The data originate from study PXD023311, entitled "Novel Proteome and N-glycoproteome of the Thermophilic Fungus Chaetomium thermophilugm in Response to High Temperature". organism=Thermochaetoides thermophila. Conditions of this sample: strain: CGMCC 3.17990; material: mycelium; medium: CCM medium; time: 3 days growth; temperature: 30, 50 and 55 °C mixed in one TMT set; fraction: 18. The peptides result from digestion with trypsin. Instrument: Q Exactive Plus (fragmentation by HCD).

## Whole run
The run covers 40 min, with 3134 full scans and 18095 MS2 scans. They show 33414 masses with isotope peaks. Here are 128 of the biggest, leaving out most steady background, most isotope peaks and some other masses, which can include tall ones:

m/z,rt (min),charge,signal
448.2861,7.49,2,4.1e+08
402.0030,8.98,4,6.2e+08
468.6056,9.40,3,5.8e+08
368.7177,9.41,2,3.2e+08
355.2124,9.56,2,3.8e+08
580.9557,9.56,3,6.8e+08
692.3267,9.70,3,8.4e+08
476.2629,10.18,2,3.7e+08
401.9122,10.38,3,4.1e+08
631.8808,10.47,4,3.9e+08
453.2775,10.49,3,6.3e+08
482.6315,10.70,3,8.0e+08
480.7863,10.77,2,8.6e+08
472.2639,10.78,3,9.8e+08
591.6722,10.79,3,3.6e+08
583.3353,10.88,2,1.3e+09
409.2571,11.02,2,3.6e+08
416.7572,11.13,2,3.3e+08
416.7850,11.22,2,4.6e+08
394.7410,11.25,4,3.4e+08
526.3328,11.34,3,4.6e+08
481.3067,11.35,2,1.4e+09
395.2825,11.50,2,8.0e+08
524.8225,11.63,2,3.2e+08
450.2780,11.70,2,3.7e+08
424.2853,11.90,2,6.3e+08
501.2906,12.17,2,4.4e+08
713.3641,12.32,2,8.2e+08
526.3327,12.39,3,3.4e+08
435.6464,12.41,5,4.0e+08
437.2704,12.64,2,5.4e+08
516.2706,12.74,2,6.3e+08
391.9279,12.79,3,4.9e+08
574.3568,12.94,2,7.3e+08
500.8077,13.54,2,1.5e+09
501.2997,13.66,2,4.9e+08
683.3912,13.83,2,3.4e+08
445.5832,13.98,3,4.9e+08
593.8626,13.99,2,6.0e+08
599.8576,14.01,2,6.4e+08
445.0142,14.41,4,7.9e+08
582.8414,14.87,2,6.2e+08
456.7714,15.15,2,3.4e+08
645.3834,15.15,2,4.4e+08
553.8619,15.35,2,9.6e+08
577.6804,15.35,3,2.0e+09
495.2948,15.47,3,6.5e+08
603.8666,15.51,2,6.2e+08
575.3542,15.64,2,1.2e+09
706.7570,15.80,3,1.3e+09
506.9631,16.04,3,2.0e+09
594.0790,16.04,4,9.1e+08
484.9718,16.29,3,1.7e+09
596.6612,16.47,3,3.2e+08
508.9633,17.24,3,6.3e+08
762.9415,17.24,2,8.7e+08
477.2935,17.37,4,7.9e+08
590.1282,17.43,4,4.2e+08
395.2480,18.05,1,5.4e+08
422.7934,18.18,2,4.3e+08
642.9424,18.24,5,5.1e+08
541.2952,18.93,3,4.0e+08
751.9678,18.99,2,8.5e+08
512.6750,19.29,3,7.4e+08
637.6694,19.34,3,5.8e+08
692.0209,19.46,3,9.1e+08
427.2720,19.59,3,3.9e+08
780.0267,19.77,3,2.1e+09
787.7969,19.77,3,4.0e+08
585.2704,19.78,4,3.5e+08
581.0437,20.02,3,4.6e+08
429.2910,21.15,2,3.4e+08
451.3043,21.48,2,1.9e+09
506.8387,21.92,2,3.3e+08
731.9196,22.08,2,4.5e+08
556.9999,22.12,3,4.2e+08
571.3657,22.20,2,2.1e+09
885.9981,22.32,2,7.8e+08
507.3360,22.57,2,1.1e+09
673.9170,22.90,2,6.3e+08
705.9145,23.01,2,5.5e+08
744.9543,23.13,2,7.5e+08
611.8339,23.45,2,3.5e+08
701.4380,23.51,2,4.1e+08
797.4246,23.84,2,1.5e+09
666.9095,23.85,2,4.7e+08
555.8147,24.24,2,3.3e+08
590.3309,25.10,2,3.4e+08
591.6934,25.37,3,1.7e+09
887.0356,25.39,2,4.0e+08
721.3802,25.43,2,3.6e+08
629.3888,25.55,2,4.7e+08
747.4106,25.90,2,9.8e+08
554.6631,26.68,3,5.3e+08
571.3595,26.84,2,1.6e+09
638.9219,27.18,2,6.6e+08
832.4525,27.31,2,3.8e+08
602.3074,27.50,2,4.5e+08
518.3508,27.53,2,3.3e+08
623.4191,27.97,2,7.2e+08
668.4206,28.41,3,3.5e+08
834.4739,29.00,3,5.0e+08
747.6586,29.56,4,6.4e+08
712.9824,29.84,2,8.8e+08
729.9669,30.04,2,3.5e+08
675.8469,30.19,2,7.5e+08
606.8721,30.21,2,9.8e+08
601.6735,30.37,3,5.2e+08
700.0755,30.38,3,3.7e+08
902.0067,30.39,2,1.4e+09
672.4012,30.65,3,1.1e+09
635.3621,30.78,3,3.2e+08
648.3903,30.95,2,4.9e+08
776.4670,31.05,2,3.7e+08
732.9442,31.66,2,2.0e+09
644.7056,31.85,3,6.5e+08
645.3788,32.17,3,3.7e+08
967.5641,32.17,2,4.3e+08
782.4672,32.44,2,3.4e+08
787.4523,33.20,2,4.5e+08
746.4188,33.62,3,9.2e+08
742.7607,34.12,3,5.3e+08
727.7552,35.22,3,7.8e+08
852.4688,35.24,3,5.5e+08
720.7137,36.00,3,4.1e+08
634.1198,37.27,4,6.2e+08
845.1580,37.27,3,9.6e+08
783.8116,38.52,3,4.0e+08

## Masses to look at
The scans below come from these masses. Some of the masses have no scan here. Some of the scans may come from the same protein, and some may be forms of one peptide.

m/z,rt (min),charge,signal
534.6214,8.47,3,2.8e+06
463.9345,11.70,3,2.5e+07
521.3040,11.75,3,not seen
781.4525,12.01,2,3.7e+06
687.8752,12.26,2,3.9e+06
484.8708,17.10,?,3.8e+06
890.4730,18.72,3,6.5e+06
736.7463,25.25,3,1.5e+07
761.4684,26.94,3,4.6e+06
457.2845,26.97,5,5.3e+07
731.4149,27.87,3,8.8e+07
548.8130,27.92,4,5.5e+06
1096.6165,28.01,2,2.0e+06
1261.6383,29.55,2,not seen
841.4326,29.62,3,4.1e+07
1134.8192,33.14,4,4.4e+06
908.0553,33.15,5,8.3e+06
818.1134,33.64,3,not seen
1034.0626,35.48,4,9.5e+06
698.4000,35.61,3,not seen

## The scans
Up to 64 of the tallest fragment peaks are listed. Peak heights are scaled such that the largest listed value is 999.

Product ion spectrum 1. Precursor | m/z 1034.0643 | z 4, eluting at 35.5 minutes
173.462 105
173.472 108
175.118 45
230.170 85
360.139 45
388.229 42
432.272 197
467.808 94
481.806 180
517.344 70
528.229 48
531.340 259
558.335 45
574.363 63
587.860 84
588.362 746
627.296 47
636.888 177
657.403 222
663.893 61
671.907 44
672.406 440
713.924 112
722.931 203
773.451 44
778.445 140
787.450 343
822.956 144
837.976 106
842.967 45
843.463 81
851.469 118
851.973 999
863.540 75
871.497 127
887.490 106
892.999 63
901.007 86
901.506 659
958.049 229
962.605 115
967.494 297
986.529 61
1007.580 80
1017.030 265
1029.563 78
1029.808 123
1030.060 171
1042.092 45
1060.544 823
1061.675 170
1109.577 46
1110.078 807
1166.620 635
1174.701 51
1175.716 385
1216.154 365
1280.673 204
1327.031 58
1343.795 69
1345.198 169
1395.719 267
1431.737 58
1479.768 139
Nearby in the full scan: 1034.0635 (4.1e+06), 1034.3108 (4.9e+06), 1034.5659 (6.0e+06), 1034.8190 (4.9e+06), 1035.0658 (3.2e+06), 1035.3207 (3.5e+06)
Candidate: [+229.1629]-K[+229.1629]FEVVNPATEEVIVSVC[+57.0215]EATEK[+229.1629]DVDVAVAAAR, 0.99
Peak identities:
- 175.118: y1
- 388.229: y4
- 558.335: y6
- 657.403: y7
- 871.497: y9
- 986.529: y10
- 822.956: y14 2+
- 967.494: y16 2+
- 1017.030: y17 2+
- 1060.544: y18 2+
- 1110.078: y19 2+
- 1166.620: y20 2+
- 1216.154: y21 2+
- 1345.198: y23 2+
- 1479.768: y26 2+
- 863.540: b3
- 432.272: b3 2+
- 962.605: b4
- 481.806: b4 2+
- 1061.675: b5
- 531.340: b5 2+
- 1175.716: b6
- 588.362: b6 2+
- 636.888: b7 2+
- 1343.795: b8
- 672.406: b8 2+
- 722.931: b9 2+
- 787.450: b10 2+
- 851.973: b11 2+
- 901.506: b12 2+
- 958.049: b13 2+
- 1007.580: b14 2+
- 1395.719: b21 2+
- 663.893: b8-NH3 2+
- 713.924: b9-H2O 2+
- 778.445: b10-H2O 2+
- 842.967: b11-H2O 2+
- 843.463: b11-NH3 2+
- 892.999: b12-NH3 2+
- 1042.092: b15-H2O 2+
- 1029.563: prec-H2O 4+
- 1029.808: prec-NH3 4+
- 360.139: int. TEE
- 528.229: int. PATEE
- 627.296: int. PATEEV
- 230.170: whole tag
- 1030.060: prec-NH3 4+ isotope

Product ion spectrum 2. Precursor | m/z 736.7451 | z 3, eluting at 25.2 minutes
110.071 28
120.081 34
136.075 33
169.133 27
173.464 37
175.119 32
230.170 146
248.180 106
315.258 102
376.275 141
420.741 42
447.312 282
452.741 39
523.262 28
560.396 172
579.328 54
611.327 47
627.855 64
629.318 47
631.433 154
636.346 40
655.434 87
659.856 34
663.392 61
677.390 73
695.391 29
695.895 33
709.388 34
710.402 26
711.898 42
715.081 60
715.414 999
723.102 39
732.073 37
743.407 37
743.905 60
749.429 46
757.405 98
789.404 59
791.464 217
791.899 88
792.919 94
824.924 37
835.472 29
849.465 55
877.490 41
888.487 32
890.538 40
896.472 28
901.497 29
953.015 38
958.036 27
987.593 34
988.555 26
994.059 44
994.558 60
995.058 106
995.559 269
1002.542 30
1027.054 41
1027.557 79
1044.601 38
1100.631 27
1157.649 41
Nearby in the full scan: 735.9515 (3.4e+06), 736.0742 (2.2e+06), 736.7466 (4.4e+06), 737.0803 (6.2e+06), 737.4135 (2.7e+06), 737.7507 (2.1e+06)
Candidate: [+229.1629]-IM[+15.9949]REEIFGPVC[+57.0215]AIAK[+229.1629], 0.99
Peak identities:
- 376.275: y1
- 447.312: y2
- 560.396: y3
- 631.433: y4
- 791.464: y5
- 890.538: y6
- 987.593: y7
- 1044.601: y8
- 452.741: b5 2+
- 611.327: b8 2+
- 659.856: b9 2+
- 709.388: b10 2+
- 789.404: b11 2+
- 824.924: b12 2+
- 1100.631: b7-CH4SO
- 1157.649: b8-CH4SO
- 315.258: a1
- 715.414: prec-CH4SO 3+
- 120.081: F immonium
- 230.170: whole tag

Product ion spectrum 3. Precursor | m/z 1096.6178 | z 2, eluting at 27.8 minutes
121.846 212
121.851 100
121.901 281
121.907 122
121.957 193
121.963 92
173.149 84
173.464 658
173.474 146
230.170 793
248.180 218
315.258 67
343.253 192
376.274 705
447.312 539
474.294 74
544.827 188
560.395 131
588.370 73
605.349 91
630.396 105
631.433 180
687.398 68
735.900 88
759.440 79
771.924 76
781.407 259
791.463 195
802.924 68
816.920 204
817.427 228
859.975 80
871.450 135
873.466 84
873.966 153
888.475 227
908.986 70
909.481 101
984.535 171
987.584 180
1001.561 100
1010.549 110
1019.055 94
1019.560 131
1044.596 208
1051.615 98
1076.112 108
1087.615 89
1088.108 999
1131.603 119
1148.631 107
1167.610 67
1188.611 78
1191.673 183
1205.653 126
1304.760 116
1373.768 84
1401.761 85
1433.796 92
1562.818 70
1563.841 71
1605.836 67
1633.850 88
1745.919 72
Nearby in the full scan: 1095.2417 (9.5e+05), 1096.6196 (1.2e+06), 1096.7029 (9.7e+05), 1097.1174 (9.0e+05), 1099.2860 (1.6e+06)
Compared with scan 2, the neutral mass is about 15.99 Da lighter. Recurring here: that scan's y1, y2, y3, y4, y5, y7 and y8. Moved by the same mass, divided by the ion's charge: scan 2's b11 2+ to 781.407, b12 2+ to 816.920.
Candidate: [+229.1629]-IMREEIFGPVC[+57.0215]AIAK[+229.1629], 0.99
Peak identities:
- 376.274: y1
- 447.312: y2
- 560.395: y3
- 631.433: y4
- 791.463: y5
- 987.584: y7
- 1044.596: y8
- 1191.673: y9
- 1304.760: y10
- 1433.796: y11
- 859.975: y13 2+
- 343.253: b1
- 474.294: b2
- 630.396: b3
- 759.440: b4
- 888.475: b5
- 1001.561: b6
- 1148.631: b7
- 1205.653: b8
- 1401.761: b10
- 781.407: b11 2+
- 816.920: b12 2+
- 1745.919: b13
- 873.466: b13 2+
- 908.986: b14 2+
- 871.450: b5-NH3
- 984.535: b6-NH3
- 1131.603: b7-NH3
- 315.258: a1
- 1087.615: prec-H2O 2+
- 1088.108: prec-NH3 2+
- 230.170: whole tag
- 817.427: b12 2+ isotope
- 873.966: b13 2+ isotope
- 909.481: b14 2+ isotope

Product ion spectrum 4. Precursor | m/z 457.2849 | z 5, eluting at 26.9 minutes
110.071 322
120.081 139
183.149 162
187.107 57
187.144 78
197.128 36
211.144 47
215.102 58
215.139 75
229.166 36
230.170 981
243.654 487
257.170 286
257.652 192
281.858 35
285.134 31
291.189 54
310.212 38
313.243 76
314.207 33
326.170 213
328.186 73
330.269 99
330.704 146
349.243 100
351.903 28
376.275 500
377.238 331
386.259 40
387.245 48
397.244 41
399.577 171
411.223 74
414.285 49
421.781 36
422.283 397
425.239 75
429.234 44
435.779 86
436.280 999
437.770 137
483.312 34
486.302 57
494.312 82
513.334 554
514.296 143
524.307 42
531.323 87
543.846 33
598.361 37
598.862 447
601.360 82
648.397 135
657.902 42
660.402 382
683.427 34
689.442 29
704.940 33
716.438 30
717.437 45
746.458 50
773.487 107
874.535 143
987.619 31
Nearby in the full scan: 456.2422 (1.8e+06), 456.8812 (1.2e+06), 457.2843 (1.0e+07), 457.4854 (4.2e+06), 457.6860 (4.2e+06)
Candidate: [+229.1629]-FHK[+229.1629]PLDVITLFHK[+229.1629], 0.99
Peak identities:
- 376.275: y1
- 513.334: y2
- 257.170: y2 2+
- 660.402: y3
- 330.704: y3 2+
- 773.487: y4
- 387.245: y4 2+
- 874.535: y5
- 437.770: y5 2+
- 987.619: y6
- 494.312: y6 2+
- 543.846: y7 2+
- 601.360: y8 2+
- 657.902: y9 2+
- 377.238: b1
- 514.296: b2
- 257.652: b2 2+
- 436.280: b3 2+
- 291.189: b3 3+
- 598.862: b6 2+
- 399.577: b6 3+
- 648.397: b7 2+
- 704.940: b8 2+
- 746.458: b9-H2O 2+
- 349.243: a1
- 486.302: a2
- 183.149: int. PL-CO
- 187.107: int. DV-CO
- 187.144: int. IT-CO
- 197.128: int. IT-H2O
- 211.144: int. PL
- 215.102: int. DV
- 215.139: int. IT
- 285.134: int. FH
- 314.207: int. VIT
- 326.170: int. PLD
- 328.186: int. LDV
- 425.239: int. PLDV
- 429.234: int. DVIT
- 683.427: int. K[+229.1629]PLD
- 110.071: H immonium
- 120.081: F immonium
- 230.170: whole tag

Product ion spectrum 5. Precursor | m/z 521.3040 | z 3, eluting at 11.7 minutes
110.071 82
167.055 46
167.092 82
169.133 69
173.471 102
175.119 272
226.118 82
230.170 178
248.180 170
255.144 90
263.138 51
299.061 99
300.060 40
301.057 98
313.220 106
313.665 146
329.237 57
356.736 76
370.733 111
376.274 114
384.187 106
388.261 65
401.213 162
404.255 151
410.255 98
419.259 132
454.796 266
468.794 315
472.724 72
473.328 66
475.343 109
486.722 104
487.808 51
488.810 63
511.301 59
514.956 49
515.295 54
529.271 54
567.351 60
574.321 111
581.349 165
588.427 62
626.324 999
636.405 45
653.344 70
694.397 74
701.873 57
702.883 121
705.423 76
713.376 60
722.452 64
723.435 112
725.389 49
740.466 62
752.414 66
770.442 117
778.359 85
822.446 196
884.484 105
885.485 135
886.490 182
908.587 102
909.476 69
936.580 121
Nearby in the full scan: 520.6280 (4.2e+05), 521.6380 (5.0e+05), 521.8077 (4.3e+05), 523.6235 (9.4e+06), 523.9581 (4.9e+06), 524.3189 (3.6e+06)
Candidate: [+229.1629]-RGPLSPVPQPER, 0.99
Peak identities:
- 175.119: y1
- 401.213: y3
- 529.271: y4
- 626.324: y5
- 313.665: y5 2+
- 725.389: y6
- 822.446: y7
- 909.476: y8
- 740.466: b5
- 370.733: b5 2+
- 419.259: b6 2+
- 936.580: b7
- 468.794: b7 2+
- 581.349: b9 2+
- 694.397: b11 2+
- 384.187: y3-NH3
- 636.405: b4-NH3
- 722.452: b5-H2O
- 723.435: b5-NH3
- 410.255: b6-H2O 2+
- 908.587: a7
- 515.295: prec-H2O 3+
- 226.118: int. PQ
- 230.170: whole tag

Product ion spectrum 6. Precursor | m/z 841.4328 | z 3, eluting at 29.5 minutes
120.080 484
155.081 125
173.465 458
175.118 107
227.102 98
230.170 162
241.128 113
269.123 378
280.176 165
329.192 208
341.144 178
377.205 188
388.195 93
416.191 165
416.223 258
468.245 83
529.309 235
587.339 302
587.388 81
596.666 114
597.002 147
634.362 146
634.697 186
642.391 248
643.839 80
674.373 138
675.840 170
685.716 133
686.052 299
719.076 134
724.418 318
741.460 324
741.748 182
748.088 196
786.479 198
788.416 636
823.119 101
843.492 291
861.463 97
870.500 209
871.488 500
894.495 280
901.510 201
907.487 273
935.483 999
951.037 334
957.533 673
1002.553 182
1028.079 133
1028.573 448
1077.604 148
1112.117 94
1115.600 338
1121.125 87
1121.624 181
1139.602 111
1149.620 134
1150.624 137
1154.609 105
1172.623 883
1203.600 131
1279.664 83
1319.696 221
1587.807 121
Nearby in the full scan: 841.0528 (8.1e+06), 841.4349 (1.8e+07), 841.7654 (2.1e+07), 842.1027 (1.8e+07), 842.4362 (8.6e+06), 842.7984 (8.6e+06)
Candidate: [+229.1629]-M[+15.9949]PISNFPGNFGSASEVIISGPR, 0.99
Peak identities:
- 175.118: y1
- 329.192: y3
- 416.223: y4
- 529.309: y5
- 642.391: y6
- 741.460: y7
- 870.500: y8
- 957.533: y9
- 1028.573: y10
- 1115.600: y11
- 1172.623: y12
- 1319.696: y13
- 1587.807: y16
- 377.205: b1
- 587.339: b3
- 674.373: b4
- 788.416: b5
- 935.483: b6
- 1203.600: b9
- 1154.609: y12-H2O
- 724.418: b5-CH4SO
- 871.488: b6-CH4SO
- 1139.602: b9-CH4SO
- 907.487: a6
- 155.081: int. PG
- 269.123: int. PGN
- 416.191: int. NFPG
- 120.080: F immonium
- 230.170: whole tag

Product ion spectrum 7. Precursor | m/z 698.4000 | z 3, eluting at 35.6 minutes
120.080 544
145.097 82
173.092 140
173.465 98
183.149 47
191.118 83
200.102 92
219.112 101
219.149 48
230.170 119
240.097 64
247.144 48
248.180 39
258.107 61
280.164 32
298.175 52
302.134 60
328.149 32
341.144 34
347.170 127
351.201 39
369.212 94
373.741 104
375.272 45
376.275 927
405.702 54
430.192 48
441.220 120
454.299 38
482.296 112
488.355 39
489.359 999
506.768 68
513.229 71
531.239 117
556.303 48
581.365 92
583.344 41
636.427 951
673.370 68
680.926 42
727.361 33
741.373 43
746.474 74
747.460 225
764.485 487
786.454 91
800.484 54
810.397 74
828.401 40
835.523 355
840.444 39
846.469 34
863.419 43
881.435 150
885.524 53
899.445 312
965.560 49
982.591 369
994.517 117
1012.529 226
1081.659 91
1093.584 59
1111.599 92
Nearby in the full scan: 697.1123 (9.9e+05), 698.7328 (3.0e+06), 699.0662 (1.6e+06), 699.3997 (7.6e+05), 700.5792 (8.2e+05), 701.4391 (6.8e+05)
Candidate: TAEQTPLSALVFAQFIK[+229.1629], 0.99
Peak identities:
- 376.275: y1
- 489.359: y2
- 636.427: y3
- 764.485: y4
- 835.523: y5
- 982.591: y6
- 1081.659: y7
- 173.092: b2
- 302.134: b3
- 430.192: b4
- 531.239: b5
- 741.373: b7
- 828.401: b8
- 899.445: b9
- 1012.529: b10
- 1111.599: b11
- 746.474: y4-H2O
- 747.460: y4-NH3
- 965.560: y6-NH3
- 513.229: b5-H2O
- 810.397: b8-H2O
- 881.435: b9-H2O
- 994.517: b10-H2O
- 1093.584: b11-H2O
- 145.097: a2
- 191.118: int. FA-CO
- 200.102: int. AQ
- 219.112: int. FA
- 219.149: int. VF-CO
- 240.097: int. EQ-H2O
- 247.144: int. VF
- 258.107: int. EQ
- 280.164: int. PLS-H2O
- 298.175: int. PLS
- 347.170: int. FAQ
- 369.212: int. PLSA
- 482.296: int. PLSAL
- 581.365: int. PLSALV
- 120.080: F immonium
- 230.170: whole tag

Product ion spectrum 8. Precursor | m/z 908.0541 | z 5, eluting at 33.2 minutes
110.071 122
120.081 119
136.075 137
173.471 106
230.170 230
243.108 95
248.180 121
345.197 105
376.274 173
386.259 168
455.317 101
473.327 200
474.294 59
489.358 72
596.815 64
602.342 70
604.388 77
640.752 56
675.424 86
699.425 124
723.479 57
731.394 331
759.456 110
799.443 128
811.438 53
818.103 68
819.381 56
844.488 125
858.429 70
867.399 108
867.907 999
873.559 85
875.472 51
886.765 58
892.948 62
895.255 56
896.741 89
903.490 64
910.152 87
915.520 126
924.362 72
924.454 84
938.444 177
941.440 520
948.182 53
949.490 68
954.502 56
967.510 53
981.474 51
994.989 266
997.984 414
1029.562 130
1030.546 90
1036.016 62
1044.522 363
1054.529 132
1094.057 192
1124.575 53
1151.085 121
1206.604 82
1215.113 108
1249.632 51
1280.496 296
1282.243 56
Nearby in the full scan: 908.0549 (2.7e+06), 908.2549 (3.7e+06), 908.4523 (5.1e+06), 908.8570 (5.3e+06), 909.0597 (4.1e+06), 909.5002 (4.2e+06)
Candidate: [+229.1629]-MIQELANYGIDTHC[+57.0215]IVVNQLLFPK[+229.1629]PGSDC[+57.0215]EQC[+57.0215]TAR, 0.99
Peak identities:
- 924.362: y7
- 1280.496: y11
- 640.752: y11 2+
- 819.381: y12 2+
- 867.907: y13 2+
- 941.440: y14 2+
- 997.984: y15 2+
- 1054.529: y16 2+
- 474.294: b2
- 731.394: b4
- 844.488: b5
- 915.520: b6
- 1029.562: b7
- 1249.632: b9
- 858.429: b13 2+
- 938.444: b14 2+
- 994.989: b15 2+
- 1044.522: b16 2+
- 1094.057: b17 2+
- 1151.085: b18 2+
- 1215.113: b19 2+
- 1036.016: b16-NH3 2+
- 1206.604: b19-NH3 2+
- 243.108: int. NQ
- 455.317: int. PK[+229.1629]
- 110.071: H immonium
- 120.081: F immonium
- 136.075: Y immonium
- 230.170: whole tag

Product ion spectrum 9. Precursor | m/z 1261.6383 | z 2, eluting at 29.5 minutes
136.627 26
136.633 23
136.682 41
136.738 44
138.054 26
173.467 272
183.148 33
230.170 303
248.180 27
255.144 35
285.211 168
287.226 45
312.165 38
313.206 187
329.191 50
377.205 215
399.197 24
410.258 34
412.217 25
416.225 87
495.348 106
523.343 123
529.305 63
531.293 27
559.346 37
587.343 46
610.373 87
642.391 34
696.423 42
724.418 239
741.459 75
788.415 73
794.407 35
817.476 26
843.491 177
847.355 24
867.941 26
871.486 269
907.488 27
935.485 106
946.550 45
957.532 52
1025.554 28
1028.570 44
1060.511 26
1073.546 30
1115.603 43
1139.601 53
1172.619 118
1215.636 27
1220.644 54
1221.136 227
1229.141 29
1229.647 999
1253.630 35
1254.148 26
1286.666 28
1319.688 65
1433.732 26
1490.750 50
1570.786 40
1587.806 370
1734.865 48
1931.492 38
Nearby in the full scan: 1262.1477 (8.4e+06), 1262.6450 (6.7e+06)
Same neutral mass as scan 6, in a different charge state and at about the same time. The peaks in common include that scan's y6, y7, y9, y10, y11, y12, y13 and y16.
Candidate: [+229.1629]-M[+15.9949]PISNFPGNFGSASEVIISGPR, 0.90
Peak identities:
- 329.191: y3
- 416.225: y4
- 529.305: y5
- 642.391: y6
- 741.459: y7
- 957.532: y9
- 1028.570: y10
- 1115.603: y11
- 1172.619: y12
- 1319.688: y13
- 1433.732: y14
- 1490.750: y15
- 1587.806: y16
- 794.407: y16 2+
- 1734.865: y17
- 867.941: y17 2+
- 1073.546: y21 2+
- 377.205: b1
- 587.343: b3
- 788.415: b5
- 935.485: b6
- 255.144: y2-NH3
- 312.165: y3-NH3
- 399.197: y4-NH3
- 1570.786: y16-NH3
- 410.258: b2-CH4SO
- 523.343: b3-CH4SO
- 610.373: b4-CH4SO
- 724.418: b5-CH4SO
- 871.486: b6-CH4SO
- 1025.554: b8-CH4SO
- 1139.601: b9-CH4SO
- 1286.666: b10-CH4SO
- 559.346: a3
- 907.488: a6
- 1229.647: prec-CH4SO 2+
- 412.217: int. PISN
- 230.170: whole tag

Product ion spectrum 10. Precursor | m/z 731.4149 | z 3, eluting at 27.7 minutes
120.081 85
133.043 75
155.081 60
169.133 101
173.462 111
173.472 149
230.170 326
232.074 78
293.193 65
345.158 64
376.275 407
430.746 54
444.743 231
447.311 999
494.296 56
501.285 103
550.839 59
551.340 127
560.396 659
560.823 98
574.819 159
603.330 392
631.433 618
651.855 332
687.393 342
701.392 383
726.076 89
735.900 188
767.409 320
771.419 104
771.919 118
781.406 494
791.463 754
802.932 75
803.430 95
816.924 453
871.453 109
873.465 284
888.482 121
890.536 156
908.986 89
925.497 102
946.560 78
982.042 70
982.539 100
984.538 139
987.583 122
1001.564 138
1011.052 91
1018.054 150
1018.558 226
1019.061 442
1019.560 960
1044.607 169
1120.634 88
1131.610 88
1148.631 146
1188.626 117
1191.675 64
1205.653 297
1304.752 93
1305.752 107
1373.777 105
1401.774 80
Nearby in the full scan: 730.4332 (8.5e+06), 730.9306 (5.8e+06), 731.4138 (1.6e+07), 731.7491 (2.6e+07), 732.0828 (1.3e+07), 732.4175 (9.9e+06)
Same neutral mass as scan 3, in a different charge state and at about the same time. Recurring here: that scan's y2, y3, y4, y5, y7, y8, y9 and y10.
Candidate: [+229.1629]-IMREEIFGPVC[+57.0215]AIAK[+229.1629], 0.99
Peak identities:
- 376.275: y1
- 447.311: y2
- 560.396: y3
- 631.433: y4
- 791.463: y5
- 890.536: y6
- 987.583: y7
- 494.296: y7 2+
- 1044.607: y8
- 1191.675: y9
- 1304.752: y10
- 925.497: y14 2+
- 888.482: b5
- 444.743: b5 2+
- 1001.564: b6
- 501.285: b6 2+
- 1148.631: b7
- 574.819: b7 2+
- 1205.653: b8
- 603.330: b8 2+
- 651.855: b9 2+
- 1401.774: b10
- 701.392: b10 2+
- 781.406: b11 2+
- 816.924: b12 2+
- 873.465: b13 2+
- 908.986: b14 2+
- 871.453: b5-NH3
- 984.538: b6-NH3
- 1131.610: b7-NH3
- 1188.626: b8-NH3
- 1120.634: a7
- 1373.777: a10
- 155.081: int. GP
- 232.074: int. C[+57.0215]A
- 345.158: int. C[+57.0215]AI
- 120.081: F immonium
- 133.043: C(cam) immonium
- 230.170: whole tag
- 1305.752: y10 isotope

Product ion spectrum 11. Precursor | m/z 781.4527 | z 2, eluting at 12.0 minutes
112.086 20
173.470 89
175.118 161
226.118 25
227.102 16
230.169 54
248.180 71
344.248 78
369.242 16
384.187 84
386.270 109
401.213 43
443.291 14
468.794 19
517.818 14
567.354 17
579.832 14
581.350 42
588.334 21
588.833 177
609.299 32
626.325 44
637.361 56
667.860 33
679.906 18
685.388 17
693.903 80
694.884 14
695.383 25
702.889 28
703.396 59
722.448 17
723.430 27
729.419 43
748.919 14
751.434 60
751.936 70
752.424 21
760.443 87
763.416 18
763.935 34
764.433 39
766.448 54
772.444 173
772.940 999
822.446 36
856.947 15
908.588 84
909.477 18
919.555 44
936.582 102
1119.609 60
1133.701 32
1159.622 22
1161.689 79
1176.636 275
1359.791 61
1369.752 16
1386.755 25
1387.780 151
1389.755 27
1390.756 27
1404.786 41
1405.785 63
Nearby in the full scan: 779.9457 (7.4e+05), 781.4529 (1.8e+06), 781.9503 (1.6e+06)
Same neutral mass as scan 5, at another charge and at about the same time. The peaks in common include scan 5's b7, b7 2+, b9 2+, y1, y3, y5, y7 and y8.
Candidate: [+229.1629]-RGPLSPVPQPER, 0.99
Peak identities:
- 175.118: y1
- 401.213: y3
- 626.325: y5
- 822.446: y7
- 909.477: y8
- 1119.609: y10
- 1176.636: y11
- 386.270: b1
- 443.291: b2
- 936.582: b7
- 468.794: b7 2+
- 1161.689: b9
- 581.350: b9 2+
- 1387.780: b11
- 384.187: y3-NH3
- 609.299: y5-NH3
- 722.448: b5-H2O
- 723.430: b5-NH3
- 919.555: b7-NH3
- 685.388: b11-H2O 2+
- 908.588: a7
- 1133.701: a9
- 1359.791: a11
- 772.444: prec-H2O 2+
- 772.940: prec-NH3 2+
- 226.118: int. PQ
- 227.102: int. PE
- 112.086: R-NH3 immonium
- 230.169: whole tag

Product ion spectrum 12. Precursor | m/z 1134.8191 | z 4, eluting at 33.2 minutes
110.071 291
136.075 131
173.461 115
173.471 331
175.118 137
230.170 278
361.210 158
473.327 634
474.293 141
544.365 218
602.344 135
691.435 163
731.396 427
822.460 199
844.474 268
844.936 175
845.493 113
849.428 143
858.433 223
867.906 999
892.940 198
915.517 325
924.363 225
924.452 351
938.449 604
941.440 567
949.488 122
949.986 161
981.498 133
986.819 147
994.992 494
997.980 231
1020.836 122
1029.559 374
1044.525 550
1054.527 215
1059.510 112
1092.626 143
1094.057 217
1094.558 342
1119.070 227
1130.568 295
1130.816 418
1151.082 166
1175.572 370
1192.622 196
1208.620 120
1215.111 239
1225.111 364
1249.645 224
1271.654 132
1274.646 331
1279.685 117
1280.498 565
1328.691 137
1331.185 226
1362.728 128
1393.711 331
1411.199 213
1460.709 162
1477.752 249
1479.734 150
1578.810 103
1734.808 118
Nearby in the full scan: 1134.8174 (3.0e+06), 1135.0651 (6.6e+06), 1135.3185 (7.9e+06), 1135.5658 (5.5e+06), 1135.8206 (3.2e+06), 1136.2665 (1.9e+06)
Same neutral mass as scan 8, in a different charge state and at about the same time. The peaks in common include scan 8's b18 2+, b19 2+, y7, y11, y13 2+, y14 2+, y15 2+ and y16 2+.
Candidate: [+229.1629]-MIQELANYGIDTHC[+57.0215]IVVNQLLFPK[+229.1629]PGSDC[+57.0215]EQC[+57.0215]TAR, 0.99
Peak identities:
- 175.118: y1
- 924.363: y7
- 1280.498: y11
- 1734.808: y13
- 867.906: y13 2+
- 941.440: y14 2+
- 997.980: y15 2+
- 1054.527: y16 2+
- 1175.572: y18 2+
- 1225.111: y19 2+
- 1274.646: y20 2+
- 1331.185: y21 2+
- 1411.199: y22 2+
- 1479.734: y23 2+
- 986.819: y23 3+
- 361.210: b1
- 474.293: b2
- 731.396: b4
- 844.474: b5
- 915.517: b6
- 1029.559: b7
- 1192.622: b8
- 1249.645: b9
- 1362.728: b10
- 1477.752: b11
- 1578.810: b12
- 858.433: b13 2+
- 938.449: b14 2+
- 994.992: b15 2+
- 1044.525: b16 2+
- 1094.057: b17 2+
- 1151.082: b18 2+
- 1215.111: b19 2+
- 1271.654: b20 2+
- 849.428: b13-H2O 2+
- 1130.568: prec-NH3 4+
- 110.071: H immonium
- 136.075: Y immonium
- 230.170: whole tag
- 1094.558: b17 2+ isotope
- 1130.816: prec-NH3 4+ isotope

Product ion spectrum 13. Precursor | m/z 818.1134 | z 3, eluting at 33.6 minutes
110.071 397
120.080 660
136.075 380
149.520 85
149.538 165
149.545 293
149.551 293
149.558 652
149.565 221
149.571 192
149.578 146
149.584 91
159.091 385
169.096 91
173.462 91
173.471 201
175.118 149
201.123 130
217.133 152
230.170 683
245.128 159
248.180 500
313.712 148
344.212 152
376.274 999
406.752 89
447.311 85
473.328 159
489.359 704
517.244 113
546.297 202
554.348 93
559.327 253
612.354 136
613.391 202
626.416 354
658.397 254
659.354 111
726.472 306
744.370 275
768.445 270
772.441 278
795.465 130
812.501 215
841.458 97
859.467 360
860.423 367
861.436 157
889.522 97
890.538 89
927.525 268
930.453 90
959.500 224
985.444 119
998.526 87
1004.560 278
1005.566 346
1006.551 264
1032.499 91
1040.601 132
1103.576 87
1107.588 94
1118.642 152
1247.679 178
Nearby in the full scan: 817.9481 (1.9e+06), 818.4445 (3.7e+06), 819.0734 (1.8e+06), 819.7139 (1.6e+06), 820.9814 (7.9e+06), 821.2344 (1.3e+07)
Candidate: [+229.1629]-DTIVNSFTGTFIDWHLK[+229.1629], 0.99
Peak identities:
- 376.274: y1
- 489.359: y2
- 626.416: y3
- 313.712: y3 2+
- 812.501: y4
- 406.752: y4 2+
- 927.525: y5
- 1040.601: y6
- 559.327: b3
- 658.397: b4
- 772.441: b5
- 859.467: b6
- 1006.551: b7
- 1107.588: b8
- 795.465: y4-NH3
- 841.458: b6-H2O
- 110.071: H immonium
- 120.080: F immonium
- 159.091: W immonium
- 230.170: whole tag

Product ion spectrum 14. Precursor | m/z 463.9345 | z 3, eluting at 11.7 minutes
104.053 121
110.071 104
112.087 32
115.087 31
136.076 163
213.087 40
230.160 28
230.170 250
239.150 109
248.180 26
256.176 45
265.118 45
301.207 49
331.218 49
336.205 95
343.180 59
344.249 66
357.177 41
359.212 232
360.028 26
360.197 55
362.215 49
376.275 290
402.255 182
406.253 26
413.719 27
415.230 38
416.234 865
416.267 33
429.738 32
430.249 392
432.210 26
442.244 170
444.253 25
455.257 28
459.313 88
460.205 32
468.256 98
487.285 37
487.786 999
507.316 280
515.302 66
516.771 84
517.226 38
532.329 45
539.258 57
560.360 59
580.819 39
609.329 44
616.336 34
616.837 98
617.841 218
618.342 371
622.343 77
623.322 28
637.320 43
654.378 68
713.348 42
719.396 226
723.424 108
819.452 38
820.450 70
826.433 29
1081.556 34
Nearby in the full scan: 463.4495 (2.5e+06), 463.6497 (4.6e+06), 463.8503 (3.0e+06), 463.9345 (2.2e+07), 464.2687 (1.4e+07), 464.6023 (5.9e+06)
Candidate: [+229.1629]-ADVRPDMK[+229.1629], 0.99
Peak identities:
- 376.275: y1
- 507.316: y2
- 622.343: y3
- 719.396: y4
- 360.197: y4 2+
- 487.786: y6 2+
- 301.207: b1
- 416.234: b2
- 515.302: b3
- 336.205: b4 2+
- 442.244: b6 2+
- 429.738: y5-NH3 2+
- 654.378: b4-NH3
- 213.087: int. PD
- 256.176: int. VR
- 468.256: int. DVRP
- 104.053: M immonium
- 112.087: R-NH3 immonium
- 230.170: whole tag

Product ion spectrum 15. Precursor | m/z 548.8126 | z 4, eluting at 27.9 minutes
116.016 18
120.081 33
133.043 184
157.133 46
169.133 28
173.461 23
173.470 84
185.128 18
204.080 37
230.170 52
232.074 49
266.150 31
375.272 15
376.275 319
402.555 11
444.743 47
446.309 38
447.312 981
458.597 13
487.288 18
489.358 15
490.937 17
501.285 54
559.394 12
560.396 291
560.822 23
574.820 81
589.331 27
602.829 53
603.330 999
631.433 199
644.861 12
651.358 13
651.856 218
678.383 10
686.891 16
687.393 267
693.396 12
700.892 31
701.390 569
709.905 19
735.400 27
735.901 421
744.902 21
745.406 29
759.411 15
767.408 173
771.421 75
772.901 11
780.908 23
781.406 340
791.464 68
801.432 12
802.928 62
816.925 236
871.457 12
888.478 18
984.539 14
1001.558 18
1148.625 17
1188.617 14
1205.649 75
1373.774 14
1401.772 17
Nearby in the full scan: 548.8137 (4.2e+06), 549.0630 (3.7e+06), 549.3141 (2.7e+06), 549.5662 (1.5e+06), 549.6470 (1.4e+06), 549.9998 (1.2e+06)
The same neutral mass as scan 3, at another charge and at about the same time. Shared peaks include scan 3's b10, b11 2+, b12 2+, y1, y2, y3, y4 and y5.
Candidate: [+229.1629]-IMREEIFGPVC[+57.0215]AIAK[+229.1629], 0.99
Peak identities:
- 376.275: y1
- 447.312: y2
- 560.396: y3
- 631.433: y4
- 791.464: y5
- 888.478: b5
- 444.743: b5 2+
- 1001.558: b6
- 501.285: b6 2+
- 1148.625: b7
- 574.820: b7 2+
- 1205.649: b8
- 603.330: b8 2+
- 651.856: b9 2+
- 1401.772: b10
- 701.390: b10 2+
- 781.406: b11 2+
- 816.925: b12 2+
- 871.457: b5-NH3
- 984.539: b6-NH3
- 1188.617: b8-NH3
- 1373.774: a10
- 157.133: int. AI-CO
- 185.128: int. AI
- 204.080: int. C[+57.0215]A-CO
- 232.074: int. C[+57.0215]A
- 120.081: F immonium
- 133.043: C(cam) immonium
- 230.170: whole tag

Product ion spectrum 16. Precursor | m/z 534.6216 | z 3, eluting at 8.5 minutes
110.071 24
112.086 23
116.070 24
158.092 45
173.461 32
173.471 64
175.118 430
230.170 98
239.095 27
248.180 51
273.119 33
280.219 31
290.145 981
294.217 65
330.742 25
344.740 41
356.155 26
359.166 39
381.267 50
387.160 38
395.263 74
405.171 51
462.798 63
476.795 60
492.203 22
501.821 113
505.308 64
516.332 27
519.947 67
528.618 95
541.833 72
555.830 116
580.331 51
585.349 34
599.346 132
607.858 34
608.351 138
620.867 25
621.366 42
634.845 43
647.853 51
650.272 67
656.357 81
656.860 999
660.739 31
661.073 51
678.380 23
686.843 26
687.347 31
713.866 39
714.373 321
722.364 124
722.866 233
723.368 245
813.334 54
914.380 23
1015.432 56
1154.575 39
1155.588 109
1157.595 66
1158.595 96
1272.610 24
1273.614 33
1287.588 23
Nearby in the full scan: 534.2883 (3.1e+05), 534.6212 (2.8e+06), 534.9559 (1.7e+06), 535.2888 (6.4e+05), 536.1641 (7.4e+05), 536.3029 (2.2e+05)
Candidate: [+229.1629]-K[+229.1629]TTYGTSN[+0.9840]DR, 0.99
Peak identities:
- 175.118: y1
- 290.145: y2
- 405.171: y3
- 492.203: y4
- 650.272: y6
- 813.334: y7
- 914.380: y8
- 1015.432: y9
- 294.217: b1 2+
- 344.740: b2 2+
- 395.263: b3 2+
- 476.795: b4 2+
- 505.308: b5 2+
- 555.830: b6 2+
- 599.346: b7 2+
- 656.860: b8 2+
- 714.373: b9 2+
- 158.092: y1-NH3
- 273.119: y2-NH3
- 387.160: y3-H2O
- 647.853: b8-H2O 2+
- 528.618: prec-H2O 3+
- 112.086: R-NH3 immonium
- 230.170: whole tag

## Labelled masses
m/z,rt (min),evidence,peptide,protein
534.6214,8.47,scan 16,[+229.1629]-K[+229.1629]TTYGTSN[+0.9840]DR,Translation initiation factor 4B-like protein (G0S6U9)
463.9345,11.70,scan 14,[+229.1629]-ADVRPDMK[+229.1629],aldehyde dehydrogenase (NAD(+)) (G0RYG1)
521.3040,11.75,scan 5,[+229.1629]-RGPLSPVPQPER,Translation initiation factor 4B-like protein (G0S6U9)
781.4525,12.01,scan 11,[+229.1629]-RGPLSPVPQPER,Translation initiation factor 4B-like protein (G0S6U9)
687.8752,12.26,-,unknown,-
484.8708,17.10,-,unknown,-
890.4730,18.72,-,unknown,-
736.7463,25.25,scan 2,[+229.1629]-IM[+15.9949]REEIFGPVC[+57.0215]AIAK[+229.1629],aldehyde dehydrogenase (NAD(+)) (G0RYG1)
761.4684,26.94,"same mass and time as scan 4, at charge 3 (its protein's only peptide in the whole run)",[+229.1629]-FHK[+229.1629]PLDVITLFHK[+229.1629],Thioredoxin-like protein (G0S1Q4) (rests on one peptide)
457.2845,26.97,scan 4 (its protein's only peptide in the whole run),[+229.1629]-FHK[+229.1629]PLDVITLFHK[+229.1629],Thioredoxin-like protein (G0S1Q4) (rests on one peptide)
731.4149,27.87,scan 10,[+229.1629]-IMREEIFGPVC[+57.0215]AIAK[+229.1629],aldehyde dehydrogenase (NAD(+)) (G0RYG1)
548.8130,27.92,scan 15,[+229.1629]-IMREEIFGPVC[+57.0215]AIAK[+229.1629],aldehyde dehydrogenase (NAD(+)) (G0RYG1)
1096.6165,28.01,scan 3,[+229.1629]-IMREEIFGPVC[+57.0215]AIAK[+229.1629],aldehyde dehydrogenase (NAD(+)) (G0RYG1)
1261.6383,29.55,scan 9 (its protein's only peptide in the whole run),[+229.1629]-M[+15.9949]PISNFPGNFGSASEVIISGPR,Alpha-L-arabinofuranosidase (G0S6F6) (rests on one peptide)
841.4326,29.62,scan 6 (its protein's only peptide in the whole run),[+229.1629]-M[+15.9949]PISNFPGNFGSASEVIISGPR,Alpha-L-arabinofuranosidase (G0S6F6) (rests on one peptide)
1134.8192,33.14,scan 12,[+229.1629]-MIQELANYGIDTHC[+57.0215]IVVNQLLFPK[+229.1629]PGSDC[+57.0215]EQC[+57.0215]TAR,Arsenite translocating ATPase-like protein (G0SFE0)
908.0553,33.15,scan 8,[+229.1629]-MIQELANYGIDTHC[+57.0215]IVVNQLLFPK[+229.1629]PGSDC[+57.0215]EQC[+57.0215]TAR,Arsenite translocating ATPase-like protein (G0SFE0)
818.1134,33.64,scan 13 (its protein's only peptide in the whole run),[+229.1629]-DTIVNSFTGTFIDWHLK[+229.1629],P/Homo B domain-containing protein (G0SHU5) (rests on one peptide)
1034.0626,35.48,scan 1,[+229.1629]-K[+229.1629]FEVVNPATEEVIVSVC[+57.0215]EATEK[+229.1629]DVDVAVAAAR,aldehyde dehydrogenase (NAD(+)) (G0RYG1)
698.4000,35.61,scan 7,TAEQTPLSALVFAQFIK[+229.1629],aldehyde dehydrogenase (NAD(+)) (G0RYG1)

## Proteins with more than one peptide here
- Scans 1, 2, 3, 7, 10, 14 and 15: 4 peptides of aldehyde dehydrogenase (NAD(+)) (CTHT_0006570, G0RYG1, Chaetomium thermophilum). These scans cover residues 129-160, 283-299 and 477-499 of its 590 residues.
- Scans 5, 11 and 16: 2 peptides of Translation initiation factor 4B-like protein (CTHT_0026950, G0S6U9, Chaetomium thermophilum). These scans cover residues 47-56 and 208-219 of its 526 residues.